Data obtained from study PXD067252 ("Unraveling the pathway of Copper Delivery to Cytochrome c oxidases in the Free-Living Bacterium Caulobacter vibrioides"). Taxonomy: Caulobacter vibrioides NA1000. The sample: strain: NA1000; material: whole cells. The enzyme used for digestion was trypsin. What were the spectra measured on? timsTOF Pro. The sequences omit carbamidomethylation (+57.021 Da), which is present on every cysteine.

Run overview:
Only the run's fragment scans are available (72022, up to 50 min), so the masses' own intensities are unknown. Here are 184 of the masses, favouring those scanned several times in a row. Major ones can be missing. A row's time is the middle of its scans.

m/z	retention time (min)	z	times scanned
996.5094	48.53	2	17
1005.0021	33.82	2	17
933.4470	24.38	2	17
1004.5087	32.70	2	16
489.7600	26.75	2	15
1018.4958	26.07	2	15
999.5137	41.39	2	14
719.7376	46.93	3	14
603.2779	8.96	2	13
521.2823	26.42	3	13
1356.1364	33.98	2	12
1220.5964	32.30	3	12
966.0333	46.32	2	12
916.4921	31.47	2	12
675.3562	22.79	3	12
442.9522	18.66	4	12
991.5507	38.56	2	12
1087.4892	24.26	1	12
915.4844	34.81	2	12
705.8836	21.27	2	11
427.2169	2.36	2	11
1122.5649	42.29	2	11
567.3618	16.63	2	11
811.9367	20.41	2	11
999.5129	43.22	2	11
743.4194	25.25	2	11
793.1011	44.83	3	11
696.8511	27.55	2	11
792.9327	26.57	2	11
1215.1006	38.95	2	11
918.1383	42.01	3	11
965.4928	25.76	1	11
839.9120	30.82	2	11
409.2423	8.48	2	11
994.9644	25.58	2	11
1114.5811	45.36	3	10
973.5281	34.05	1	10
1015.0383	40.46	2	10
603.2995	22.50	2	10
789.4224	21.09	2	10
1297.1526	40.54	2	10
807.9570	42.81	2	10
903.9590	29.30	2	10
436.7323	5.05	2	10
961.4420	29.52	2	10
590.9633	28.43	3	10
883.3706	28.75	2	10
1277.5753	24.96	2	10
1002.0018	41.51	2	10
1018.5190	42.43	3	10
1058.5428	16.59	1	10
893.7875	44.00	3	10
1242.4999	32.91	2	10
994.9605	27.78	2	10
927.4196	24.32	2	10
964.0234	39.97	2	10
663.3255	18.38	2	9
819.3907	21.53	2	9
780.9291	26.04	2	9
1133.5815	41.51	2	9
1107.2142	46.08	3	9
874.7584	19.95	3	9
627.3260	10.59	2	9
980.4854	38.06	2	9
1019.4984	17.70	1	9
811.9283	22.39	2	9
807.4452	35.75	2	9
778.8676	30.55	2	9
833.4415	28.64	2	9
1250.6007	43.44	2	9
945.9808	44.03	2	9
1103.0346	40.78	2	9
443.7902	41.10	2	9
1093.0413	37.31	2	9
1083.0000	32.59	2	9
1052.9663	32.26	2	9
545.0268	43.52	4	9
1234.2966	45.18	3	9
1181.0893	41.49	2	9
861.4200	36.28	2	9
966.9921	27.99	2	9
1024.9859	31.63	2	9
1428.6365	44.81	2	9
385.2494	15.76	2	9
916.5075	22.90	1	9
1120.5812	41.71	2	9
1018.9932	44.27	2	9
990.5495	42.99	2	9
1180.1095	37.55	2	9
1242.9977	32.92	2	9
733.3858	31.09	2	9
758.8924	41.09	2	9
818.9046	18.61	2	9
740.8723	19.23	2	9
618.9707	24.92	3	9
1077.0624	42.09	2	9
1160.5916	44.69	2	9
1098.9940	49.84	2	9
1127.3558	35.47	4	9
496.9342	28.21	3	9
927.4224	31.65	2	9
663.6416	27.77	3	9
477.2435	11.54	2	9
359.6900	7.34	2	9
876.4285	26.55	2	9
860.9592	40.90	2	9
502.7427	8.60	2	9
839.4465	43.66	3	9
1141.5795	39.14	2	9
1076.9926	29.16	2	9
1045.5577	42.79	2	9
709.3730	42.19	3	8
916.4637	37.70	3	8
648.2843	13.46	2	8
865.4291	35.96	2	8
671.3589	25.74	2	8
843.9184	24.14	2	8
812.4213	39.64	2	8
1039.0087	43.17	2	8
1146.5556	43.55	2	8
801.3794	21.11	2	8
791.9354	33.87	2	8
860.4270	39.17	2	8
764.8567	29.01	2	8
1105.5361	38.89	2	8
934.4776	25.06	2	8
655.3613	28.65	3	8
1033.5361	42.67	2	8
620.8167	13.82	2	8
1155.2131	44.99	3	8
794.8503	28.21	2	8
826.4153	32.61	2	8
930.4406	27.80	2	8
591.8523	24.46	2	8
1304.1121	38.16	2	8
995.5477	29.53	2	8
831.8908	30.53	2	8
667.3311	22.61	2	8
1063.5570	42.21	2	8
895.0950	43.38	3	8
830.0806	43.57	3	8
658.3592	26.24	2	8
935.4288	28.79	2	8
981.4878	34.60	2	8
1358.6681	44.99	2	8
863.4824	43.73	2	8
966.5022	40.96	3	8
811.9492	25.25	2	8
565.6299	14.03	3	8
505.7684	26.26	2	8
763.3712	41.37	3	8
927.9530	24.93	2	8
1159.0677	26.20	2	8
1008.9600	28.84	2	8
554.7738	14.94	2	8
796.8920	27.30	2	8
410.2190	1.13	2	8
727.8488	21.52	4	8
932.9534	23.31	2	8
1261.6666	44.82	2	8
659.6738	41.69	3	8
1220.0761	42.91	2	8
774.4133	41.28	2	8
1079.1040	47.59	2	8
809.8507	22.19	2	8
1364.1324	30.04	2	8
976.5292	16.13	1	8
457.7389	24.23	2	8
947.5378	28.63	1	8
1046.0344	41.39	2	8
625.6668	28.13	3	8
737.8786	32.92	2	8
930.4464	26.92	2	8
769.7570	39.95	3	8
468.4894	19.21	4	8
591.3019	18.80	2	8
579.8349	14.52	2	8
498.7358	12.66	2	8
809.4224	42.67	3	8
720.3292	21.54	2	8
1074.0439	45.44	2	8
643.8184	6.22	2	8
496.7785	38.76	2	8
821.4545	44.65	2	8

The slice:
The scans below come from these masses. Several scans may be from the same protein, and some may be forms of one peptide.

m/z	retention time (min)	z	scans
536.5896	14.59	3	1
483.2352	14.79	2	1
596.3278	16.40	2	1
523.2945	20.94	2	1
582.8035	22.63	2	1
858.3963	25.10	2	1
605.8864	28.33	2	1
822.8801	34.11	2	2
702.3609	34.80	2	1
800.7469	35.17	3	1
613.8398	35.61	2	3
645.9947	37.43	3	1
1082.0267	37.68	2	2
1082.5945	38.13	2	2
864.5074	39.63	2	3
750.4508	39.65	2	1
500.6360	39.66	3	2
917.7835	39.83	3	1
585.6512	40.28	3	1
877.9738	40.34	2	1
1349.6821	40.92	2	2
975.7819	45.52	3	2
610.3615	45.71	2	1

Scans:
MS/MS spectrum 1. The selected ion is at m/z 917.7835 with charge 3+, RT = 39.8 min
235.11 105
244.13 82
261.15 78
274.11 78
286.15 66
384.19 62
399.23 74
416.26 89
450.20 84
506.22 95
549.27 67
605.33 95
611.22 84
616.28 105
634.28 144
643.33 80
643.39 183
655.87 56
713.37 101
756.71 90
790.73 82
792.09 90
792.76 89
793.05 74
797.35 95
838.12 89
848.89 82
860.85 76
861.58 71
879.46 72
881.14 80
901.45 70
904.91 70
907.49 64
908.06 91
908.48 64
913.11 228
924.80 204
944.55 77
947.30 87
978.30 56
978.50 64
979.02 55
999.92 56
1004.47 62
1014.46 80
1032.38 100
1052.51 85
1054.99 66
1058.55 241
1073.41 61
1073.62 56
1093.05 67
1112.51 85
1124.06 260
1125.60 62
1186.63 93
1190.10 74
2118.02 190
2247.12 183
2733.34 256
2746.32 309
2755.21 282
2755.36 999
Ions assigned: a2 at 235.11, y2-17 at 286.15, y3-17 at 399.23, y3 at 416.26, b4 at 506.22, y10^2 at 605.33, b5-18 at 616.28, b5 at 634.28, y5 at 643.39, y11^2 at 655.87, y12^2 at 713.37, b6 at 797.35, y8 at 944.55, b18^2 at 1054.99
Suggested sequence: DFDKQYADVMIDTHQSTLNLLQR
Probability correct: 0.90
Other contenders: none found
Protein: Outer membrane protein (CCNA_03678, A0A0H3CFM0)

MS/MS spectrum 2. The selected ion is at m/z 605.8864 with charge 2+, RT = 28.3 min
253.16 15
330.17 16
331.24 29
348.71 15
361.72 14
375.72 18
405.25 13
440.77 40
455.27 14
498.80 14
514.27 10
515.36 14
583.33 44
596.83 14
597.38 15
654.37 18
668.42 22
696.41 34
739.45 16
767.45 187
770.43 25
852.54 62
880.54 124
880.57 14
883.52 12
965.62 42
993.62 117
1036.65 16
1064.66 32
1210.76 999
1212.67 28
Ions assigned: b2-17 at 253.16, y3 at 331.24, b6^2 at 348.71, b7-17^2 at 375.72, b8^2 at 440.77, b4 at 455.27, y5 at 515.36, b5 at 583.33, a6 at 668.42, b6 at 696.41, a7 at 739.45, b7 at 767.45, a8 at 852.54, b8 at 880.54, a9 at 965.62, b9 at 993.62, b10 at 1064.66, precursor at 1210.76
Suggested sequence: LRGQQLALIAK
Probability correct: 0.99
Other contenders: none found
Protein: Parvulin-like PPIase (CCNA_01759, A0A0H3C8Y4)

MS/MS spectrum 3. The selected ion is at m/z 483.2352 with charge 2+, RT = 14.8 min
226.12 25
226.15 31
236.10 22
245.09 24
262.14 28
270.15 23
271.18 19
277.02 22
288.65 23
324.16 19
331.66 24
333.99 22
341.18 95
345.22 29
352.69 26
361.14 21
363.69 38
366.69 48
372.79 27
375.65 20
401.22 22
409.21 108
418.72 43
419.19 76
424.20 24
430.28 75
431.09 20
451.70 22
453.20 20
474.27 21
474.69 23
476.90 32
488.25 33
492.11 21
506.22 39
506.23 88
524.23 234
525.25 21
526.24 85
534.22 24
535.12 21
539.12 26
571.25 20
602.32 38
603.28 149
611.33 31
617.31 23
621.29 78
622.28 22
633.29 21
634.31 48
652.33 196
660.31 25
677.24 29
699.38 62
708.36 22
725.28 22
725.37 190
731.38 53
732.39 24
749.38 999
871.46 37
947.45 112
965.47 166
Ions assigned: PK internal at 226.15, y2 at 262.14, DPK internal at 341.18, y6-17^2 at 366.69, y3 at 409.21, y7-17^2 at 424.20, PKDF internal at 488.25, y4-18 at 506.23, y4 at 524.23, PKDFD internal at 603.28, y5-18 at 634.31, y5 at 652.33, y6-18 at 731.38, y6 at 749.38
Suggested sequence: TDPKDFDK
Probability correct: 0.90
Other contenders: none found
Protein: Outer membrane protein (CCNA_03678, A0A0H3CFM0)

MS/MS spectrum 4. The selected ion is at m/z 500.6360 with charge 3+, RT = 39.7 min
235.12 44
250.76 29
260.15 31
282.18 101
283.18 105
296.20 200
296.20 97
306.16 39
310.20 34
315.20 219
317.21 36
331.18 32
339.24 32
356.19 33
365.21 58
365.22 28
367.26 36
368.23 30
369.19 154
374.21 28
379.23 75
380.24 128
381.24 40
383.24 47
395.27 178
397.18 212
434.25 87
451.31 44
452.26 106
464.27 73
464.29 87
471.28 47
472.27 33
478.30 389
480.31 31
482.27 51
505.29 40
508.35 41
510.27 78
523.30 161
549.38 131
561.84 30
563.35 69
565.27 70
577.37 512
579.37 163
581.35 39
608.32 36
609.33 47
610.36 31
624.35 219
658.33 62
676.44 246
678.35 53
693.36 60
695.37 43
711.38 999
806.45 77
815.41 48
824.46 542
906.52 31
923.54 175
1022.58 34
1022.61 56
Ions assigned: b3 at 282.18, PVV internal at 296.20, y3 at 315.20, y7^2 at 356.19, b4 at 379.23, PVVV internal at 395.27, STAH internal at 397.18, y4-18 at 434.25, y4 at 452.26, b5 at 478.30, y5 at 523.30, a6 at 549.38, b6 at 577.37, y6 at 624.35, b7 at 676.44, y7-18 at 693.36, y7 at 711.38, y8-18 at 806.45, y8 at 824.46, y9-17 at 906.52, y9 at 923.54, y10 at 1022.61
Suggested sequence: PAIPVVVLSTAHPAK
Probability correct: 0.99
Other contenders: none found
Protein: Threonine synthase (CCNA_03510, A0A0H3CCG0)

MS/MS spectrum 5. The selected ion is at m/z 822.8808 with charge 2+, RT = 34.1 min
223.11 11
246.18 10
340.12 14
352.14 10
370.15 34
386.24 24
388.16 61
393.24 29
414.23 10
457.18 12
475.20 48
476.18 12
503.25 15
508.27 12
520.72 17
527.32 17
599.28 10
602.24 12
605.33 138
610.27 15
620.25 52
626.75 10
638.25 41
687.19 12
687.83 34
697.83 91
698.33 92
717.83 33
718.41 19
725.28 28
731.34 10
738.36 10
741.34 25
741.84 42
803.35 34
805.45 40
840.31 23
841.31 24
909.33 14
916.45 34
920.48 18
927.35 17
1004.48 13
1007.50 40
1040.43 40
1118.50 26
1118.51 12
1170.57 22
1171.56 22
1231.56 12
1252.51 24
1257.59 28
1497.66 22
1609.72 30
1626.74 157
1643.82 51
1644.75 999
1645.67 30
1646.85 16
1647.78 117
Ions assigned: a2 at 223.11, y2 at 246.18, b3-18 at 370.15, b3 at 388.16, y3 at 393.24, b4-18 at 457.18, b4 at 475.20, y4 at 508.27, b9^2 at 520.72, y5 at 605.33, b5-18 at 620.25, b11^2 at 626.75, b5 at 638.25, y12^2 at 697.83, y12^2 iso1 at 698.33, y6 at 718.41, b6 at 725.28, y13^2 at 741.34, y13^2 iso1 at 741.84, y7 at 805.45, b7 at 840.31, b7 iso1 at 841.31, b8-18 at 909.33, y8 at 920.48, b8 at 927.35, y9 at 1007.50, b9 at 1040.43, y10 at 1170.57, b11 at 1252.51, y11 at 1257.59, precursor at 1644.75
Suggested sequence: YSHSYSDSLPDFVK
Probability correct: 0.99
Other contenders: none found
Protein: Acetolactate synthase (CCNA_02185, A0A0H3CA17)
Likely co-fragmented peptide: LSAAALDSIGNEAEQR, 2+, precursor 822.91. Ions: b5 at 414.23, y4 at 503.25, y8 at 916.45, y10 at 1118.50

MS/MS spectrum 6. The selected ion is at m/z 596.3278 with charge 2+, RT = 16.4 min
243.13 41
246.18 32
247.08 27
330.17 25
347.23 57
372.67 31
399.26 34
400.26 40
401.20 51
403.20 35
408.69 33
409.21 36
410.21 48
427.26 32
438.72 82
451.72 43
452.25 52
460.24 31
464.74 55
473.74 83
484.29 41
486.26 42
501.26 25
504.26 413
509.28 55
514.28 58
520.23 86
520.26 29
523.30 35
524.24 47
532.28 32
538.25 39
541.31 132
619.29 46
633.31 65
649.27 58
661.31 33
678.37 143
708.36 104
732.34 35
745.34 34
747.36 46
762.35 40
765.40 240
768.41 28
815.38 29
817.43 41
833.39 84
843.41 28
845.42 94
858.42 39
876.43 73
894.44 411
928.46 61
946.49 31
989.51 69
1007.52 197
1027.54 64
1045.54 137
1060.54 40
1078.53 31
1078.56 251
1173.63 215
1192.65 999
Ions assigned: LE internal at 243.13, y2 at 246.18, y3 at 347.23, ALES internal at 401.20, b4 at 427.26, y8-18^2 at 438.72, b9-18^2 at 464.74, b9^2 at 473.74, y4 at 484.29, y9^2 at 504.26, b5 at 514.28, y5-18 at 523.30, y5 at 541.31, y6 at 678.37, b7 at 708.36, y7 at 765.40, a8 at 817.43, b8 at 845.42, y8-18 at 876.43, y8 at 894.44, b9-18 at 928.46, y9-18 at 989.51, y9 at 1007.52, b10-18 at 1027.54, b10 at 1045.54, y10-18 at 1060.54, y10 at 1078.56
Suggested sequence: LALESHGHTVK
Probability correct: 0.99
Other contenders: none found
Protein: Two-component response regulator chvI (chvI, A0A0H3C437)

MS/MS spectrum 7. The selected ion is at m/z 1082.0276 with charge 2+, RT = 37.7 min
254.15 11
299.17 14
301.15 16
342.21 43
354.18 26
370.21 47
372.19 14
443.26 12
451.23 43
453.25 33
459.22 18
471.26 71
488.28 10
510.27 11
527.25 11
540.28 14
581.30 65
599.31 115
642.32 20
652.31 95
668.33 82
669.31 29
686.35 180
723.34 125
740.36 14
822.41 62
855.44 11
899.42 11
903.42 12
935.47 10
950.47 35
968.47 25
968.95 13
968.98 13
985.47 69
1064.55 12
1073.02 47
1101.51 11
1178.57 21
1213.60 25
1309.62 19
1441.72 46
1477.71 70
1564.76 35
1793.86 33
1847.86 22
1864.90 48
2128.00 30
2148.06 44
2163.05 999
Ions assigned: b4 at 299.17, ATQ internal at 301.15, a5 at 342.21, b5 at 370.21, AATQ internal at 372.19, a6 at 443.26, y3 at 451.23, b6-18 at 453.25, b6 at 471.26, b7-18 at 581.30, b7 at 599.31, y5 at 652.31, b8-18 at 668.33, b8-17 at 669.31, b8 at 686.35, y6 at 723.34, y7 at 822.41, y8 at 950.47, y18^2 at 968.47, b11 at 985.47, precursor-18^2 at 1073.02, y10 at 1178.57, b13 at 1213.60, y11 at 1309.62, y13 at 1477.71, y14 at 1564.76, y16 at 1793.86, y17-17 at 1847.86, y17 at 1864.90, precursor at 2163.05
Suggested sequence: GAVAATQSPAMDIQVASNFER
Probability correct: 0.99
Other contenders: none found
Protein: Threonine synthase (CCNA_03510, A0A0H3CCG0)

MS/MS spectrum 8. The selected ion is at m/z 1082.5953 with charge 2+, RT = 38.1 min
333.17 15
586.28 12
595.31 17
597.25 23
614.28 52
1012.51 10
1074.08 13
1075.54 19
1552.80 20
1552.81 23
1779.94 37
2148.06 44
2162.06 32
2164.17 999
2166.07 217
Ions assigned: precursor-17^2 at 1074.08, y15-17 at 1552.80, y17 at 1779.94, precursor at 2164.17
Suggested sequence: TLGLPIHSVTAATNSNDILAR
Probability correct: 0.60
Other contenders: none of these [0.40]
Protein: Threonine synthase (CCNA_03510, A0A0H3CCG0), if the peptide is right

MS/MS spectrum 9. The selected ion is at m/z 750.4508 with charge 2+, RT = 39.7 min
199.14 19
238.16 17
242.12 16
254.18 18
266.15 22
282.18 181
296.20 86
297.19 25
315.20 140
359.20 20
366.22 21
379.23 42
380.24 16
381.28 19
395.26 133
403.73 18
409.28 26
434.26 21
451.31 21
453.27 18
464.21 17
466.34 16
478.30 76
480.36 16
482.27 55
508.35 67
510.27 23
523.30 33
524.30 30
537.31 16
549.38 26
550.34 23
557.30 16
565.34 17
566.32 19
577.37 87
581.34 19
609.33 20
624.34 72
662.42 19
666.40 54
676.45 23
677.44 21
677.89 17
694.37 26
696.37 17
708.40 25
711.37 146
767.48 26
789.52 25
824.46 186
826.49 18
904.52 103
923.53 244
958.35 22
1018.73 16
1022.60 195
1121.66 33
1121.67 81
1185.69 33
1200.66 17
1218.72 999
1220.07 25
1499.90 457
Same neutral mass as scan 4, at another charge and at about the same time. The peaks in common include scan 4's b7, y3, y5, y6, y7, y8, y9 and y10.
Ions assigned: VV internal at 199.14, b3 at 282.18, PVV internal at 296.20, y3-18 at 297.19, y3 at 315.20, b4 at 379.23, PVVV internal at 395.26, y8-18^2 at 403.73, IPVV internal at 409.28, y9-18^2 at 453.27, b5 at 478.30, PVVVL internal at 508.35, y5 at 523.30, a6 at 549.38, b6 at 577.37, y6 at 624.34, y13^2 at 666.40, b7 at 676.45, y7 at 711.37, b8 at 789.52, y8 at 824.46, y9 at 923.53, y10 at 1022.60, y11 at 1121.67, b12 at 1185.69, y12 at 1218.72, precursor at 1499.90
Suggested sequence: PAIPVVVLSTAHPAK
Probability correct: 0.99
Other contenders: none found
Protein: Threonine synthase (CCNA_03510, A0A0H3CCG0)

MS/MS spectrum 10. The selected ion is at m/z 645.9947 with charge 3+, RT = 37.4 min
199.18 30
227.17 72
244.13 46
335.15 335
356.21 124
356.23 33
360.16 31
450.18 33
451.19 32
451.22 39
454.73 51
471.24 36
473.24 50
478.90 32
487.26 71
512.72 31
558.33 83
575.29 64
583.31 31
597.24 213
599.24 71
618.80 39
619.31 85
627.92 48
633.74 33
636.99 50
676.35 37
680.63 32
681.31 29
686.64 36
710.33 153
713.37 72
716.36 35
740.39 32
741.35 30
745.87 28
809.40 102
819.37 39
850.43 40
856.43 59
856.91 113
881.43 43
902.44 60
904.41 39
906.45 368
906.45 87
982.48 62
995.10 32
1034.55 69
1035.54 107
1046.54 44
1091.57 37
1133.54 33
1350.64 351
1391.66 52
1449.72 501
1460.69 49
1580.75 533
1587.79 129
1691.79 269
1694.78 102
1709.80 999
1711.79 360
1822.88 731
Ions assigned: a2 at 199.18, b2 at 227.17, DK internal at 244.13, y2 at 335.15, b3 at 356.21, EMV internal at 360.16, y3 at 450.18, LEMV internal at 473.24, b4 at 487.26, y9^2 at 575.29, y4 at 597.24, y10^2 at 618.80, y5 at 710.33, y12-18^2 at 716.36, y6 at 809.40, b15^2 at 881.43, b8 at 902.44, y7 at 906.45, y8 at 1034.55, y11 at 1350.64, y12 at 1449.72, y13 at 1580.75, y14-18 at 1691.79, y14 at 1709.80, y15 at 1822.88
Suggested sequence: ILEMVNSDKPVIFDCR
Probability correct: 0.99
Other contenders: none found
Protein: Acetolactate synthase (CCNA_02185, A0A0H3CA17)

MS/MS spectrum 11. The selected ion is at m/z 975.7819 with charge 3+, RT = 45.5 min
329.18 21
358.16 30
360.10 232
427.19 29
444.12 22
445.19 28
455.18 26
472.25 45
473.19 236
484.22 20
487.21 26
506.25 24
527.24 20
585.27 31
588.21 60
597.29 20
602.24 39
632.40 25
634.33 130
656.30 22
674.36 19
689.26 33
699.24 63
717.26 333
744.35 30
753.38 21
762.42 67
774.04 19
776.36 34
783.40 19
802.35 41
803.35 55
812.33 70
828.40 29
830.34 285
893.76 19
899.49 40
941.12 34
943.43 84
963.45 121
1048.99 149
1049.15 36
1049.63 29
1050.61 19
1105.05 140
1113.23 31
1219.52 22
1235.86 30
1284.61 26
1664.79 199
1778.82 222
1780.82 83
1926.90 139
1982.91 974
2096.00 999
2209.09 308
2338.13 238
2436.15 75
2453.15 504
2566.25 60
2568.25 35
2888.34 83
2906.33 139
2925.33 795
Ions assigned: b3 at 360.10, a4 at 445.19, b4-18 at 455.18, b4 at 473.19, b5 at 588.21, y9^2 at 597.29, y5 at 634.33, a6 at 689.26, b6-18 at 699.24, b6 at 717.26, y6 at 762.42, y13^2 at 776.36, a7 at 802.35, b7-18 at 812.33, b7 at 830.34, y7 at 899.49, b8 at 943.43, y16^2 at 963.45, y19^2 at 1105.05, y14 at 1664.79, y15 at 1778.82, y17 at 1982.91, y18 at 2096.00, y19 at 2209.09, y20 at 2338.13, y21-17 at 2436.15, y21 at 2453.15, y22 at 2566.25, precursor at 2925.33
Suggested sequence: DDEIDEILGFNLGADDYMHKPFSQR
Probability correct: 0.99
Other contenders: none found
Protein: Two-component response regulator chvI (chvI, A0A0H3C437)

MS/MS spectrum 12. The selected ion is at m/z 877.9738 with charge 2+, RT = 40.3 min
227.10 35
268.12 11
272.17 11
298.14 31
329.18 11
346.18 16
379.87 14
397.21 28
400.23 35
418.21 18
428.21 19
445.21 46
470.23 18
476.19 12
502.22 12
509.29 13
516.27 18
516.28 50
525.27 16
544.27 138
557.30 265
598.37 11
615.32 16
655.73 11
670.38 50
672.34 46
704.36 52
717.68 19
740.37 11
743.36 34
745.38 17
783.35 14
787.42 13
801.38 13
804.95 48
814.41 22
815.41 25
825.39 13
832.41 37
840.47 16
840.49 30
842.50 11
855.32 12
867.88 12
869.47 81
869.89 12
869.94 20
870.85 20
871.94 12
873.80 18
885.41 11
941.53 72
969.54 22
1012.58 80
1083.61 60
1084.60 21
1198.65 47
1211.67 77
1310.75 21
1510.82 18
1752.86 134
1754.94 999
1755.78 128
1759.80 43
Ions assigned: y2 at 272.17, PEA internal at 298.14, a3 at 346.18, PEAV internal at 397.21, b4 at 445.21, a5 at 516.28, PEAVQ internal at 525.27, b5 at 544.27, y5 at 557.30, y6 at 670.38, b6 at 672.34, b7 at 743.36, b8 at 814.41, y8 at 840.49, precursor-17^2 at 869.47, y9 at 941.53, y10 at 1012.58, y11 at 1083.61, b12 at 1198.65, y12 at 1211.67, y13 at 1310.75, y15 at 1510.82, precursor at 1754.94
Suggested sequence: FPEAVQAATGLLPSTPR
Probability correct: 0.99
Other contenders: none found
Protein: Threonine synthase (CCNA_03510, A0A0H3CCG0)

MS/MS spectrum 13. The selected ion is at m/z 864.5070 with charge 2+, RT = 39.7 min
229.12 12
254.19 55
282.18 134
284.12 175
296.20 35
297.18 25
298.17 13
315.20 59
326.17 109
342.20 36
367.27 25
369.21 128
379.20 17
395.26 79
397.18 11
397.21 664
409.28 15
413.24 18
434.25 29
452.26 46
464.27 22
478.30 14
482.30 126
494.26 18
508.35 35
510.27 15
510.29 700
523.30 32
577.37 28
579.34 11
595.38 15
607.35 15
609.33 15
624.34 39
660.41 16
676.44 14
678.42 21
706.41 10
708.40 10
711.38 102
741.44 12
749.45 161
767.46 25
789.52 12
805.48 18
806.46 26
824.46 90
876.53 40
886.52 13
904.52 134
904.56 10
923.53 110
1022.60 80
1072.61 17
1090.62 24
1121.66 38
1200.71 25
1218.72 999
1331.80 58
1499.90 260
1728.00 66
Against scan 9, the neutral mass is about 228.11 Da heavier. The peaks in common include that scan's y5, y6, y7, y8, y9, y10, y11 and y12. Shifted by that mass: that scan's b3 to 510.29 (b5 here), b4 to 607.35 (b6 here), b5 to 706.41 (b7 here), b6 to 805.48 (b8 here), b7 to 904.56 (b9 here).
Ions assigned: b2 at 229.12, PAI internal at 282.18, DPA internal at 284.12, PVV internal at 296.20, a3 at 298.17, y3 at 315.20, b3 at 326.17, a4 at 369.21, b4-18 at 379.20, PVVV internal at 395.26, STAH internal at 397.18, b4 at 397.21, IPVV internal at 409.28, y4-18 at 434.25, y4 at 452.26, PAIPV internal at 478.30, a5 at 482.30, PVVVL internal at 508.35, b5 at 510.29, y5 at 523.30, PAIPVV internal at 577.37, PVVVLS internal at 595.38, b6 at 607.35, y6 at 624.34, a7 at 678.42, b7 at 706.41, y7 at 711.38, y15-18^2 at 741.44, b8 at 805.48, y8 at 824.46, b9 at 904.56, y9 at 923.53, y10 at 1022.60, y11 at 1121.66, y12-18 at 1200.71, y12 at 1218.72, y13 at 1331.80, y15 at 1499.90, precursor at 1728.00
Suggested sequence: IDPAIPVVVLSTAHPAK
Probability correct: 0.99
Other contenders: none found
Protein: Threonine synthase (CCNA_03510, A0A0H3CCG0)

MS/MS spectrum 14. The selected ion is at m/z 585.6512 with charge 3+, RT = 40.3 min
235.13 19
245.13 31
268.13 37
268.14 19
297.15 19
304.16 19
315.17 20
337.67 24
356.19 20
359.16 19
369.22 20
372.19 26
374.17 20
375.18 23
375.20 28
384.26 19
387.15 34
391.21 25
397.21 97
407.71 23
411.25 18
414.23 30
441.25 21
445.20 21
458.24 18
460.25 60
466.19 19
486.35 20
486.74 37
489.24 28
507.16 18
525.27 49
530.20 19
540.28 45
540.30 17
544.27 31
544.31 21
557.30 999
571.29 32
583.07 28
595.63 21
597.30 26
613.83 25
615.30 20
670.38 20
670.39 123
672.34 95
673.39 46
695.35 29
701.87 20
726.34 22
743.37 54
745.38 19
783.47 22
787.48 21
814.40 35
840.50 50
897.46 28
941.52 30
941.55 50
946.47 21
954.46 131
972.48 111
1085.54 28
Same neutral mass as scan 12, in a different charge state and at about the same time. Recurring here: scan 12's b5, b6, b7, b8, y5, y6, y8 and y9.
Ions assigned: b2 at 245.13, y3-17 at 356.19, QAAT internal at 372.19, b3 at 374.17, PEAV internal at 397.21, b4 at 445.20, y4 at 460.25, PEAVQ internal at 525.27, y5-17 at 540.28, b5 at 544.27, y5 at 557.30, y6 at 670.39, b6 at 672.34, b7-17 at 726.34, b7 at 743.37, y7 at 783.47, b8 at 814.40, y8 at 840.50, b9-18 at 897.46, y9 at 941.55, b10-18 at 954.46, b10 at 972.48
Suggested sequence: FPEAVQAATGLLPSTPR
Probability correct: 0.98
Other contenders: none found
Protein: Threonine synthase (CCNA_03510, A0A0H3CCG0)

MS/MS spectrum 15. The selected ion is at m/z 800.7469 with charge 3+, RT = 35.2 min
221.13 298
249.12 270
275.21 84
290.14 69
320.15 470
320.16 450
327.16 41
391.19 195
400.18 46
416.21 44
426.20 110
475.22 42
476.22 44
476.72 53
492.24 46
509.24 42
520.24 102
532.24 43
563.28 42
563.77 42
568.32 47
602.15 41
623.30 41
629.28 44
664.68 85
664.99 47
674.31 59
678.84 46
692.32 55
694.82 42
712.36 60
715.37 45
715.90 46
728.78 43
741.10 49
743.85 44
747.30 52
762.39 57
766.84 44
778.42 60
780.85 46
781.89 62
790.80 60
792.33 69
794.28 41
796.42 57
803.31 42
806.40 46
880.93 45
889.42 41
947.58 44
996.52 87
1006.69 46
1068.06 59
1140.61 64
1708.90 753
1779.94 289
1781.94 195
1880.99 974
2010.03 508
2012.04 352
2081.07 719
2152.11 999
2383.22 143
Ions assigned: a2 at 221.13, b2 at 249.12, y2 at 275.21, b3 at 320.16, b4 at 391.19, b5 at 520.24, b7-18 at 674.31, b7 at 692.32, y18-18^2 at 996.52, y10 at 1140.61, y15 at 1708.90, y16 at 1779.94, y17 at 1880.99, y18 at 2010.03, y19 at 2081.07, y20 at 2152.11
Suggested sequence: TFAAETAPTIQEHLNMAEGLKK
Probability correct: 0.90
Other contenders: none found
Protein: Outer membrane protein (CCNA_03678, A0A0H3CFM0)

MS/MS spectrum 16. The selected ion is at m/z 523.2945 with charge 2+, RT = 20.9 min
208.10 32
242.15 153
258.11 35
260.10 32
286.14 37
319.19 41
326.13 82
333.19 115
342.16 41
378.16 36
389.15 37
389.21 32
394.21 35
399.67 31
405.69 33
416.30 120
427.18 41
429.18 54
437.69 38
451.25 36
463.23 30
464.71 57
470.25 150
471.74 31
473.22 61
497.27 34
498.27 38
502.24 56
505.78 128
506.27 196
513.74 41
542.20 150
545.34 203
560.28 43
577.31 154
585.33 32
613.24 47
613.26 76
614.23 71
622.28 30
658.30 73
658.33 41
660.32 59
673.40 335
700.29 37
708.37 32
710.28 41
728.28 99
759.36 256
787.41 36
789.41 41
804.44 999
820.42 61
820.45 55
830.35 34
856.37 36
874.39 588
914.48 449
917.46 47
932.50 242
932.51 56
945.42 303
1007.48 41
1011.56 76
Ions assigned: b2 at 242.15, y6-17^2 at 394.21, y3 at 416.30, MQEL internal at 502.24, y4 at 545.34, y5 at 673.40, y6-17 at 787.41, y6 at 804.44, y7-18 at 914.48, y7 at 932.50
Suggested sequence: LQMQELKR
Probability correct: 0.99
Other contenders: none found
Protein: Parvulin-like PPIase (CCNA_01759, A0A0H3C8Y4)

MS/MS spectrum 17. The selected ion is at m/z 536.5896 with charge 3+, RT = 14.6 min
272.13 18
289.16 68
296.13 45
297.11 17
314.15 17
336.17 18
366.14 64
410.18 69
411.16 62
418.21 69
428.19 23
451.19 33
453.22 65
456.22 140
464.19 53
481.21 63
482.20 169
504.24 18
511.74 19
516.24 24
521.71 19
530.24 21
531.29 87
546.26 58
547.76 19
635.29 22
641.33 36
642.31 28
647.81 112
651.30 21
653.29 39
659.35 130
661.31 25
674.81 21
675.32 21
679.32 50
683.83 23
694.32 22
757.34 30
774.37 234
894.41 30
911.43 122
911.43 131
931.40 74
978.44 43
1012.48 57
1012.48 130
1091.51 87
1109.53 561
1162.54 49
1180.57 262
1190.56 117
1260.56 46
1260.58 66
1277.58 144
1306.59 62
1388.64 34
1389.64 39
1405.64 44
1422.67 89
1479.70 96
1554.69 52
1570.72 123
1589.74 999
Ions assigned: y2-17 at 272.13, y2 at 289.16, b4-18 at 296.13, b4-17 at 297.11, b4 at 314.15, PTH internal at 336.17, b5-18 at 410.18, b5-17 at 411.16, y3 at 418.21, b5 at 428.19, PTHD internal at 451.19, y7^2 at 456.22, b6-18 at 481.21, b6-17 at 482.20, b11-18^2 at 530.24, y4 at 531.29, y9-18^2 at 546.26, y5-18 at 641.33, y5-17 at 642.31, y11^2 at 647.81, b13-18^2 at 651.30, y5 at 659.35, y12-17^2 at 674.81, b8-18 at 679.32, y6-17 at 757.34, y6 at 774.37, y7-17 at 894.41, y7 at 911.43, b10-18 at 931.40, y8 at 1012.48, y9-18 at 1091.51, y9 at 1109.53, y10-18 at 1162.54, y10 at 1180.57, b12 at 1190.56, y11-17 at 1277.58, y13-17 at 1405.64, y13 at 1422.67, y14 at 1479.70
Suggested sequence: QGGANAPTHDQIENR
Probability correct: 0.99
Other contenders: none found
Protein: Parvulin-like PPIase (CCNA_01759, A0A0H3C8Y4)

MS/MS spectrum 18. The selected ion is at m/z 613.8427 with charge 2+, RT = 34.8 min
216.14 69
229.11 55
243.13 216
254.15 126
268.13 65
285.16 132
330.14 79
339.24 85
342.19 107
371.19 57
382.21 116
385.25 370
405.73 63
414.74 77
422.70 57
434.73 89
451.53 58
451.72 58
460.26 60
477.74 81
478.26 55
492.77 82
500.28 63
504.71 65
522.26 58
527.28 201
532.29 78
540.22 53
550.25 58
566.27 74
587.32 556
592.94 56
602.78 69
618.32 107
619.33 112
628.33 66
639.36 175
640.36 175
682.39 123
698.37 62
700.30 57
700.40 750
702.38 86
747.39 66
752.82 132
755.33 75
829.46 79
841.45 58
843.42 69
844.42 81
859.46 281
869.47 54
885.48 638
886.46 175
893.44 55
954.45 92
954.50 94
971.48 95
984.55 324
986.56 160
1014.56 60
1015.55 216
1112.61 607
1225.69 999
Ions assigned: b2 at 243.13, y5-18^2 at 285.16, y6-17^2 at 342.19, y3 at 385.25, y7-18^2 at 405.73, y8-17^2 at 434.73, y9^2 at 492.77, y4 at 500.28, b5 at 527.28, y5 at 587.32, b6 at 640.36, y6-18 at 682.39, y6 at 700.40, y8 at 885.48, y9 at 984.55
Suggested sequence: LEVGQISDPIR
Probability correct: 0.99
Other contenders: none found
Protein: Parvulin-like PPIase (CCNA_01759, A0A0H3C8Y4)

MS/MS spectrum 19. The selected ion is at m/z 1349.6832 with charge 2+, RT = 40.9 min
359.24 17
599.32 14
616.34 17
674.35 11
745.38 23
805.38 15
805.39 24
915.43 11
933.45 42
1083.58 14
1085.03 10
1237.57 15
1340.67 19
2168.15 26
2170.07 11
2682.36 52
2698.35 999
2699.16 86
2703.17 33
Ions assigned: y3 at 359.24, b6-18 at 599.32, y5 at 616.34, b7 at 674.35, y6 at 745.38, b8 at 805.39, b9-18 at 915.43, b9 at 933.45, y9 at 1083.58, y19^2 at 1085.03, precursor-18^2 at 1340.67, precursor at 2698.35
Suggested sequence: LLMATSGMQPTQENLPQIEQEALR
Probability correct: 0.90
Other contenders: none found
Protein: Parvulin-like PPIase (CCNA_01759, A0A0H3C8Y4)

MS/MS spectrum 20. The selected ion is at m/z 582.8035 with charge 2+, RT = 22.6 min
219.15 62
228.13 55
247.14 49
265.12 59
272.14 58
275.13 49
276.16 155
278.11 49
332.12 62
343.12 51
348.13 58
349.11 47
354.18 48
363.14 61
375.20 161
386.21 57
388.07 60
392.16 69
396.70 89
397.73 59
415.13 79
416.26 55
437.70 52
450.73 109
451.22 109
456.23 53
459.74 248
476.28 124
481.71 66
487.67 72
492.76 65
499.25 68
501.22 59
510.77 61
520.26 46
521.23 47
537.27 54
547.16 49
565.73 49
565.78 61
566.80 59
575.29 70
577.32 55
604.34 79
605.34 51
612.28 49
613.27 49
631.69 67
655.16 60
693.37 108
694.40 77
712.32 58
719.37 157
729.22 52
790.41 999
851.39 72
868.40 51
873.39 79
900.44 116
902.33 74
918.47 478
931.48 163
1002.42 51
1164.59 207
Ions assigned: a2 at 219.15, b3 at 375.20, y8-18^2 at 450.73, y8-17^2 at 451.22, y8^2 at 459.74, y4 at 476.28, y5 at 604.34, y6 at 719.37, y7 at 790.41, y8 at 918.47
Suggested sequence: FVQADQSITR
Probability correct: 0.99
Other contenders: none found
Protein: histidine kinase (CCNA_02606, A0A0H3CCJ6)

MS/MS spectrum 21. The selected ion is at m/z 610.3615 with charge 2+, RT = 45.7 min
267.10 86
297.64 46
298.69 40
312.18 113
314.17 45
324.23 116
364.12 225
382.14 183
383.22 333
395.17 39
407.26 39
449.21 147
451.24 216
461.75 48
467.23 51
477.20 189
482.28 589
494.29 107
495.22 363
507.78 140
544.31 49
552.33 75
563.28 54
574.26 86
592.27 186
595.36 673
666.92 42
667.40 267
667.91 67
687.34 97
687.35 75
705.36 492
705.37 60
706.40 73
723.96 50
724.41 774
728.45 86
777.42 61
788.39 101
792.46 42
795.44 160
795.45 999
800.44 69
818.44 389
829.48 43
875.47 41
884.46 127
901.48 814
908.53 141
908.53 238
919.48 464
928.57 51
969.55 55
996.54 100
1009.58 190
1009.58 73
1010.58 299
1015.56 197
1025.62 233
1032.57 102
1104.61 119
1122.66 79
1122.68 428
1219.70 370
Ions assigned: y2 at 312.18, y9-18^2 at 494.29, b7 at 724.41, b8 at 795.45, y8-17 at 875.47, b9 at 908.53
Suggested sequence: LTLDLPAAIHR
Probability correct: 0.85
Other contenders: none of these [0.15]
Protein: Small protein (B7Z12_15970, A0A258CY63)
Likely co-fragmented peptide: EHDLPLLTIAELVAHR, 3+, precursor 609.67. Ions: b3 at 382.14, y3 at 383.22, y4 at 482.28, b4 at 495.22, b5 at 592.27, y5 at 595.36, b6 at 705.36, b7 at 818.44, b8 at 919.48, y9 at 1009.58, b9 at 1032.57, y10 at 1122.66

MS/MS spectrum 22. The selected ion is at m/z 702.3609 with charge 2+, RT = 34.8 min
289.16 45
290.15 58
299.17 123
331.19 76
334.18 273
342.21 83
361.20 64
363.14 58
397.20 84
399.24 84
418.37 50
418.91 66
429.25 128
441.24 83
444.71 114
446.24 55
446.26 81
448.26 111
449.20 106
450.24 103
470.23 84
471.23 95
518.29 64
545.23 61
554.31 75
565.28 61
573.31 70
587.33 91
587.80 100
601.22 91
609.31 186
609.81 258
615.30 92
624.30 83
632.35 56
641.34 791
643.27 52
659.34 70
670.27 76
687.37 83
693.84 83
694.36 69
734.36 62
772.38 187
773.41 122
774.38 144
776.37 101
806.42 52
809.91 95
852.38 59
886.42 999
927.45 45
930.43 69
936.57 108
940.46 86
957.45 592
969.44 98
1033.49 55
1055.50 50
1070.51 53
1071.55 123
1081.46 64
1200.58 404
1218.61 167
Ions assigned: LAN internal at 299.17, b3 at 334.18, y3-18 at 399.24, b4-18 at 429.25, FLAN internal at 446.24, y8-18^2 at 470.23, b5 at 518.29, y4 at 554.31, y10^2 at 609.31, y10^2 iso1 at 609.81, b11^2 at 615.30, y5-17 at 624.30, b6 at 632.35, y5 at 641.34, precursor-17^2 at 693.84, y6 at 772.38, y7 at 886.42, y8 at 957.45, y10-17 at 1200.58
Suggested sequence: SVFLANMSHELR
Probability correct: 0.99
Other contenders: none found
Protein: histidine kinase (CCNA_02606, A0A0H3CCJ6)

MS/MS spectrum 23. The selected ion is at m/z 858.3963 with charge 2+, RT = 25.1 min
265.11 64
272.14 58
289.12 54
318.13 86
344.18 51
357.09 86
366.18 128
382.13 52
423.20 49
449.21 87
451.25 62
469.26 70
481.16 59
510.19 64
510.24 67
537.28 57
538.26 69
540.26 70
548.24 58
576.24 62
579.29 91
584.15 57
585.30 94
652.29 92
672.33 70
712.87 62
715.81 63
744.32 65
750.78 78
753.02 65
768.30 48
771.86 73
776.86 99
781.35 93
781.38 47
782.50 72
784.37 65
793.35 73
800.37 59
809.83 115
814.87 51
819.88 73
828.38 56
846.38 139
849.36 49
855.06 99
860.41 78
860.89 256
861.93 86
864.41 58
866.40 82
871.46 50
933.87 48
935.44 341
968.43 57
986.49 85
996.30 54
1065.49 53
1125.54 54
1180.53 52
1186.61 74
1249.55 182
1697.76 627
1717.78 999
Ions assigned: b3 at 366.18, b4-18 at 449.21, b5 at 538.26, y4 at 579.29, b6 at 652.29, y13^2 at 744.32, b7 at 781.35, y14-17^2 at 793.35, y8 at 935.44, y11 at 1249.55
Suggested sequence: LDHTANEPMGAEFQR
Probability correct: 0.99
Other contenders: none found
Protein: histidine kinase (CCNA_02606, A0A0H3CCJ6)

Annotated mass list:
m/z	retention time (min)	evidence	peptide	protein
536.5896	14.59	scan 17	QGGANAPTHDQIENR	Parvulin-like PPIase (A0A0H3C8Y4)
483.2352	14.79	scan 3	TDPKDFDK	Outer membrane protein (A0A0H3CFM0)
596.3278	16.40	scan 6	LALESHGHTVK	chvI
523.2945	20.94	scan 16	LQMQELKR	Parvulin-like PPIase (A0A0H3C8Y4)
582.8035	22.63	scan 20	FVQADQSITR	histidine kinase (A0A0H3CCJ6)
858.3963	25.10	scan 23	LDHTANEPMGAEFQR	histidine kinase (A0A0H3CCJ6)
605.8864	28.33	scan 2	LRGQQLALIAK	Parvulin-like PPIase (A0A0H3C8Y4)
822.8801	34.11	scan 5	YSHSYSDSLPDFVK	Acetolactate synthase (A0A0H3CA17)
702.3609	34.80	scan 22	SVFLANMSHELR	histidine kinase (A0A0H3CCJ6)
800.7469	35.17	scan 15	TFAAETAPTIQEHLNMAEGLKK	Outer membrane protein (A0A0H3CFM0)
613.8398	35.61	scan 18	LEVGQISDPIR	Parvulin-like PPIase (A0A0H3C8Y4)
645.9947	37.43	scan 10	ILEMVNSDKPVIFDCR	Acetolactate synthase (A0A0H3CA17)
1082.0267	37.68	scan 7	GAVAATQSPAMDIQVASNFER	Threonine synthase (A0A0H3CCG0)
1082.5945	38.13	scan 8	TLGLPIHSVTAATNSNDILAR (uncertain)	Threonine synthase (A0A0H3CCG0), if the peptide is right
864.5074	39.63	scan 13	IDPAIPVVVLSTAHPAK	Threonine synthase (A0A0H3CCG0)
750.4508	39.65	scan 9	PAIPVVVLSTAHPAK	Threonine synthase (A0A0H3CCG0)
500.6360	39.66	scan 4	PAIPVVVLSTAHPAK	Threonine synthase (A0A0H3CCG0)
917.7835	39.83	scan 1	DFDKQYADVMIDTHQSTLNLLQR	Outer membrane protein (A0A0H3CFM0)
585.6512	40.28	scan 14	FPEAVQAATGLLPSTPR	Threonine synthase (A0A0H3CCG0)
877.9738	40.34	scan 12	FPEAVQAATGLLPSTPR	Threonine synthase (A0A0H3CCG0)
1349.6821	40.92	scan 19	LLMATSGMQPTQENLPQIEQEALR	Parvulin-like PPIase (A0A0H3C8Y4)
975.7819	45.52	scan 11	DDEIDEILGFNLGADDYMHKPFSQR	chvI
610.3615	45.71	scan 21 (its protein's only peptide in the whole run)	LTLDLPAAIHR	Small protein (A0A258CY63) (rests on one peptide)

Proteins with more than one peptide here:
- Scans 1, 3 and 15: 3 peptides of Outer membrane protein (CCNA_03678, A0A0H3CFM0). These scans cover residues 136-162 and 174-195 of its 208 residues.
- Scans 2, 16, 17, 18 and 19: 5 peptides of Parvulin-like PPIase (CCNA_01759, A0A0H3C8Y4). These scans cover residues 77-100, 107-114, 384-394 and 409-434 of its 449 residues.
- Scans 4, 7, 9, 12, 13 and 14: 4 peptides of Threonine synthase (CCNA_03510, A0A0H3CCG0). These scans cover residues 298-318 and 399-432 of its 465 residues. Scan 8 may belong here too.
- Scans 5 and 10: 2 peptides of Acetolactate synthase (CCNA_02185, A0A0H3CA17). These scans cover residues 511-524 and 546-561 of its 601 residues.
- Scans 6 and 11: 2 peptides of Two-component response regulator chvI (chvI, A0A0H3C437). These scans cover residues 19-29 and 82-106 of its 235 residues.
- Scans 20, 22 and 23: 3 peptides of histidine kinase (CCNA_02606, A0A0H3CCJ6). These scans cover residues 99-113, 477-488 and 646-655 of its 839 residues.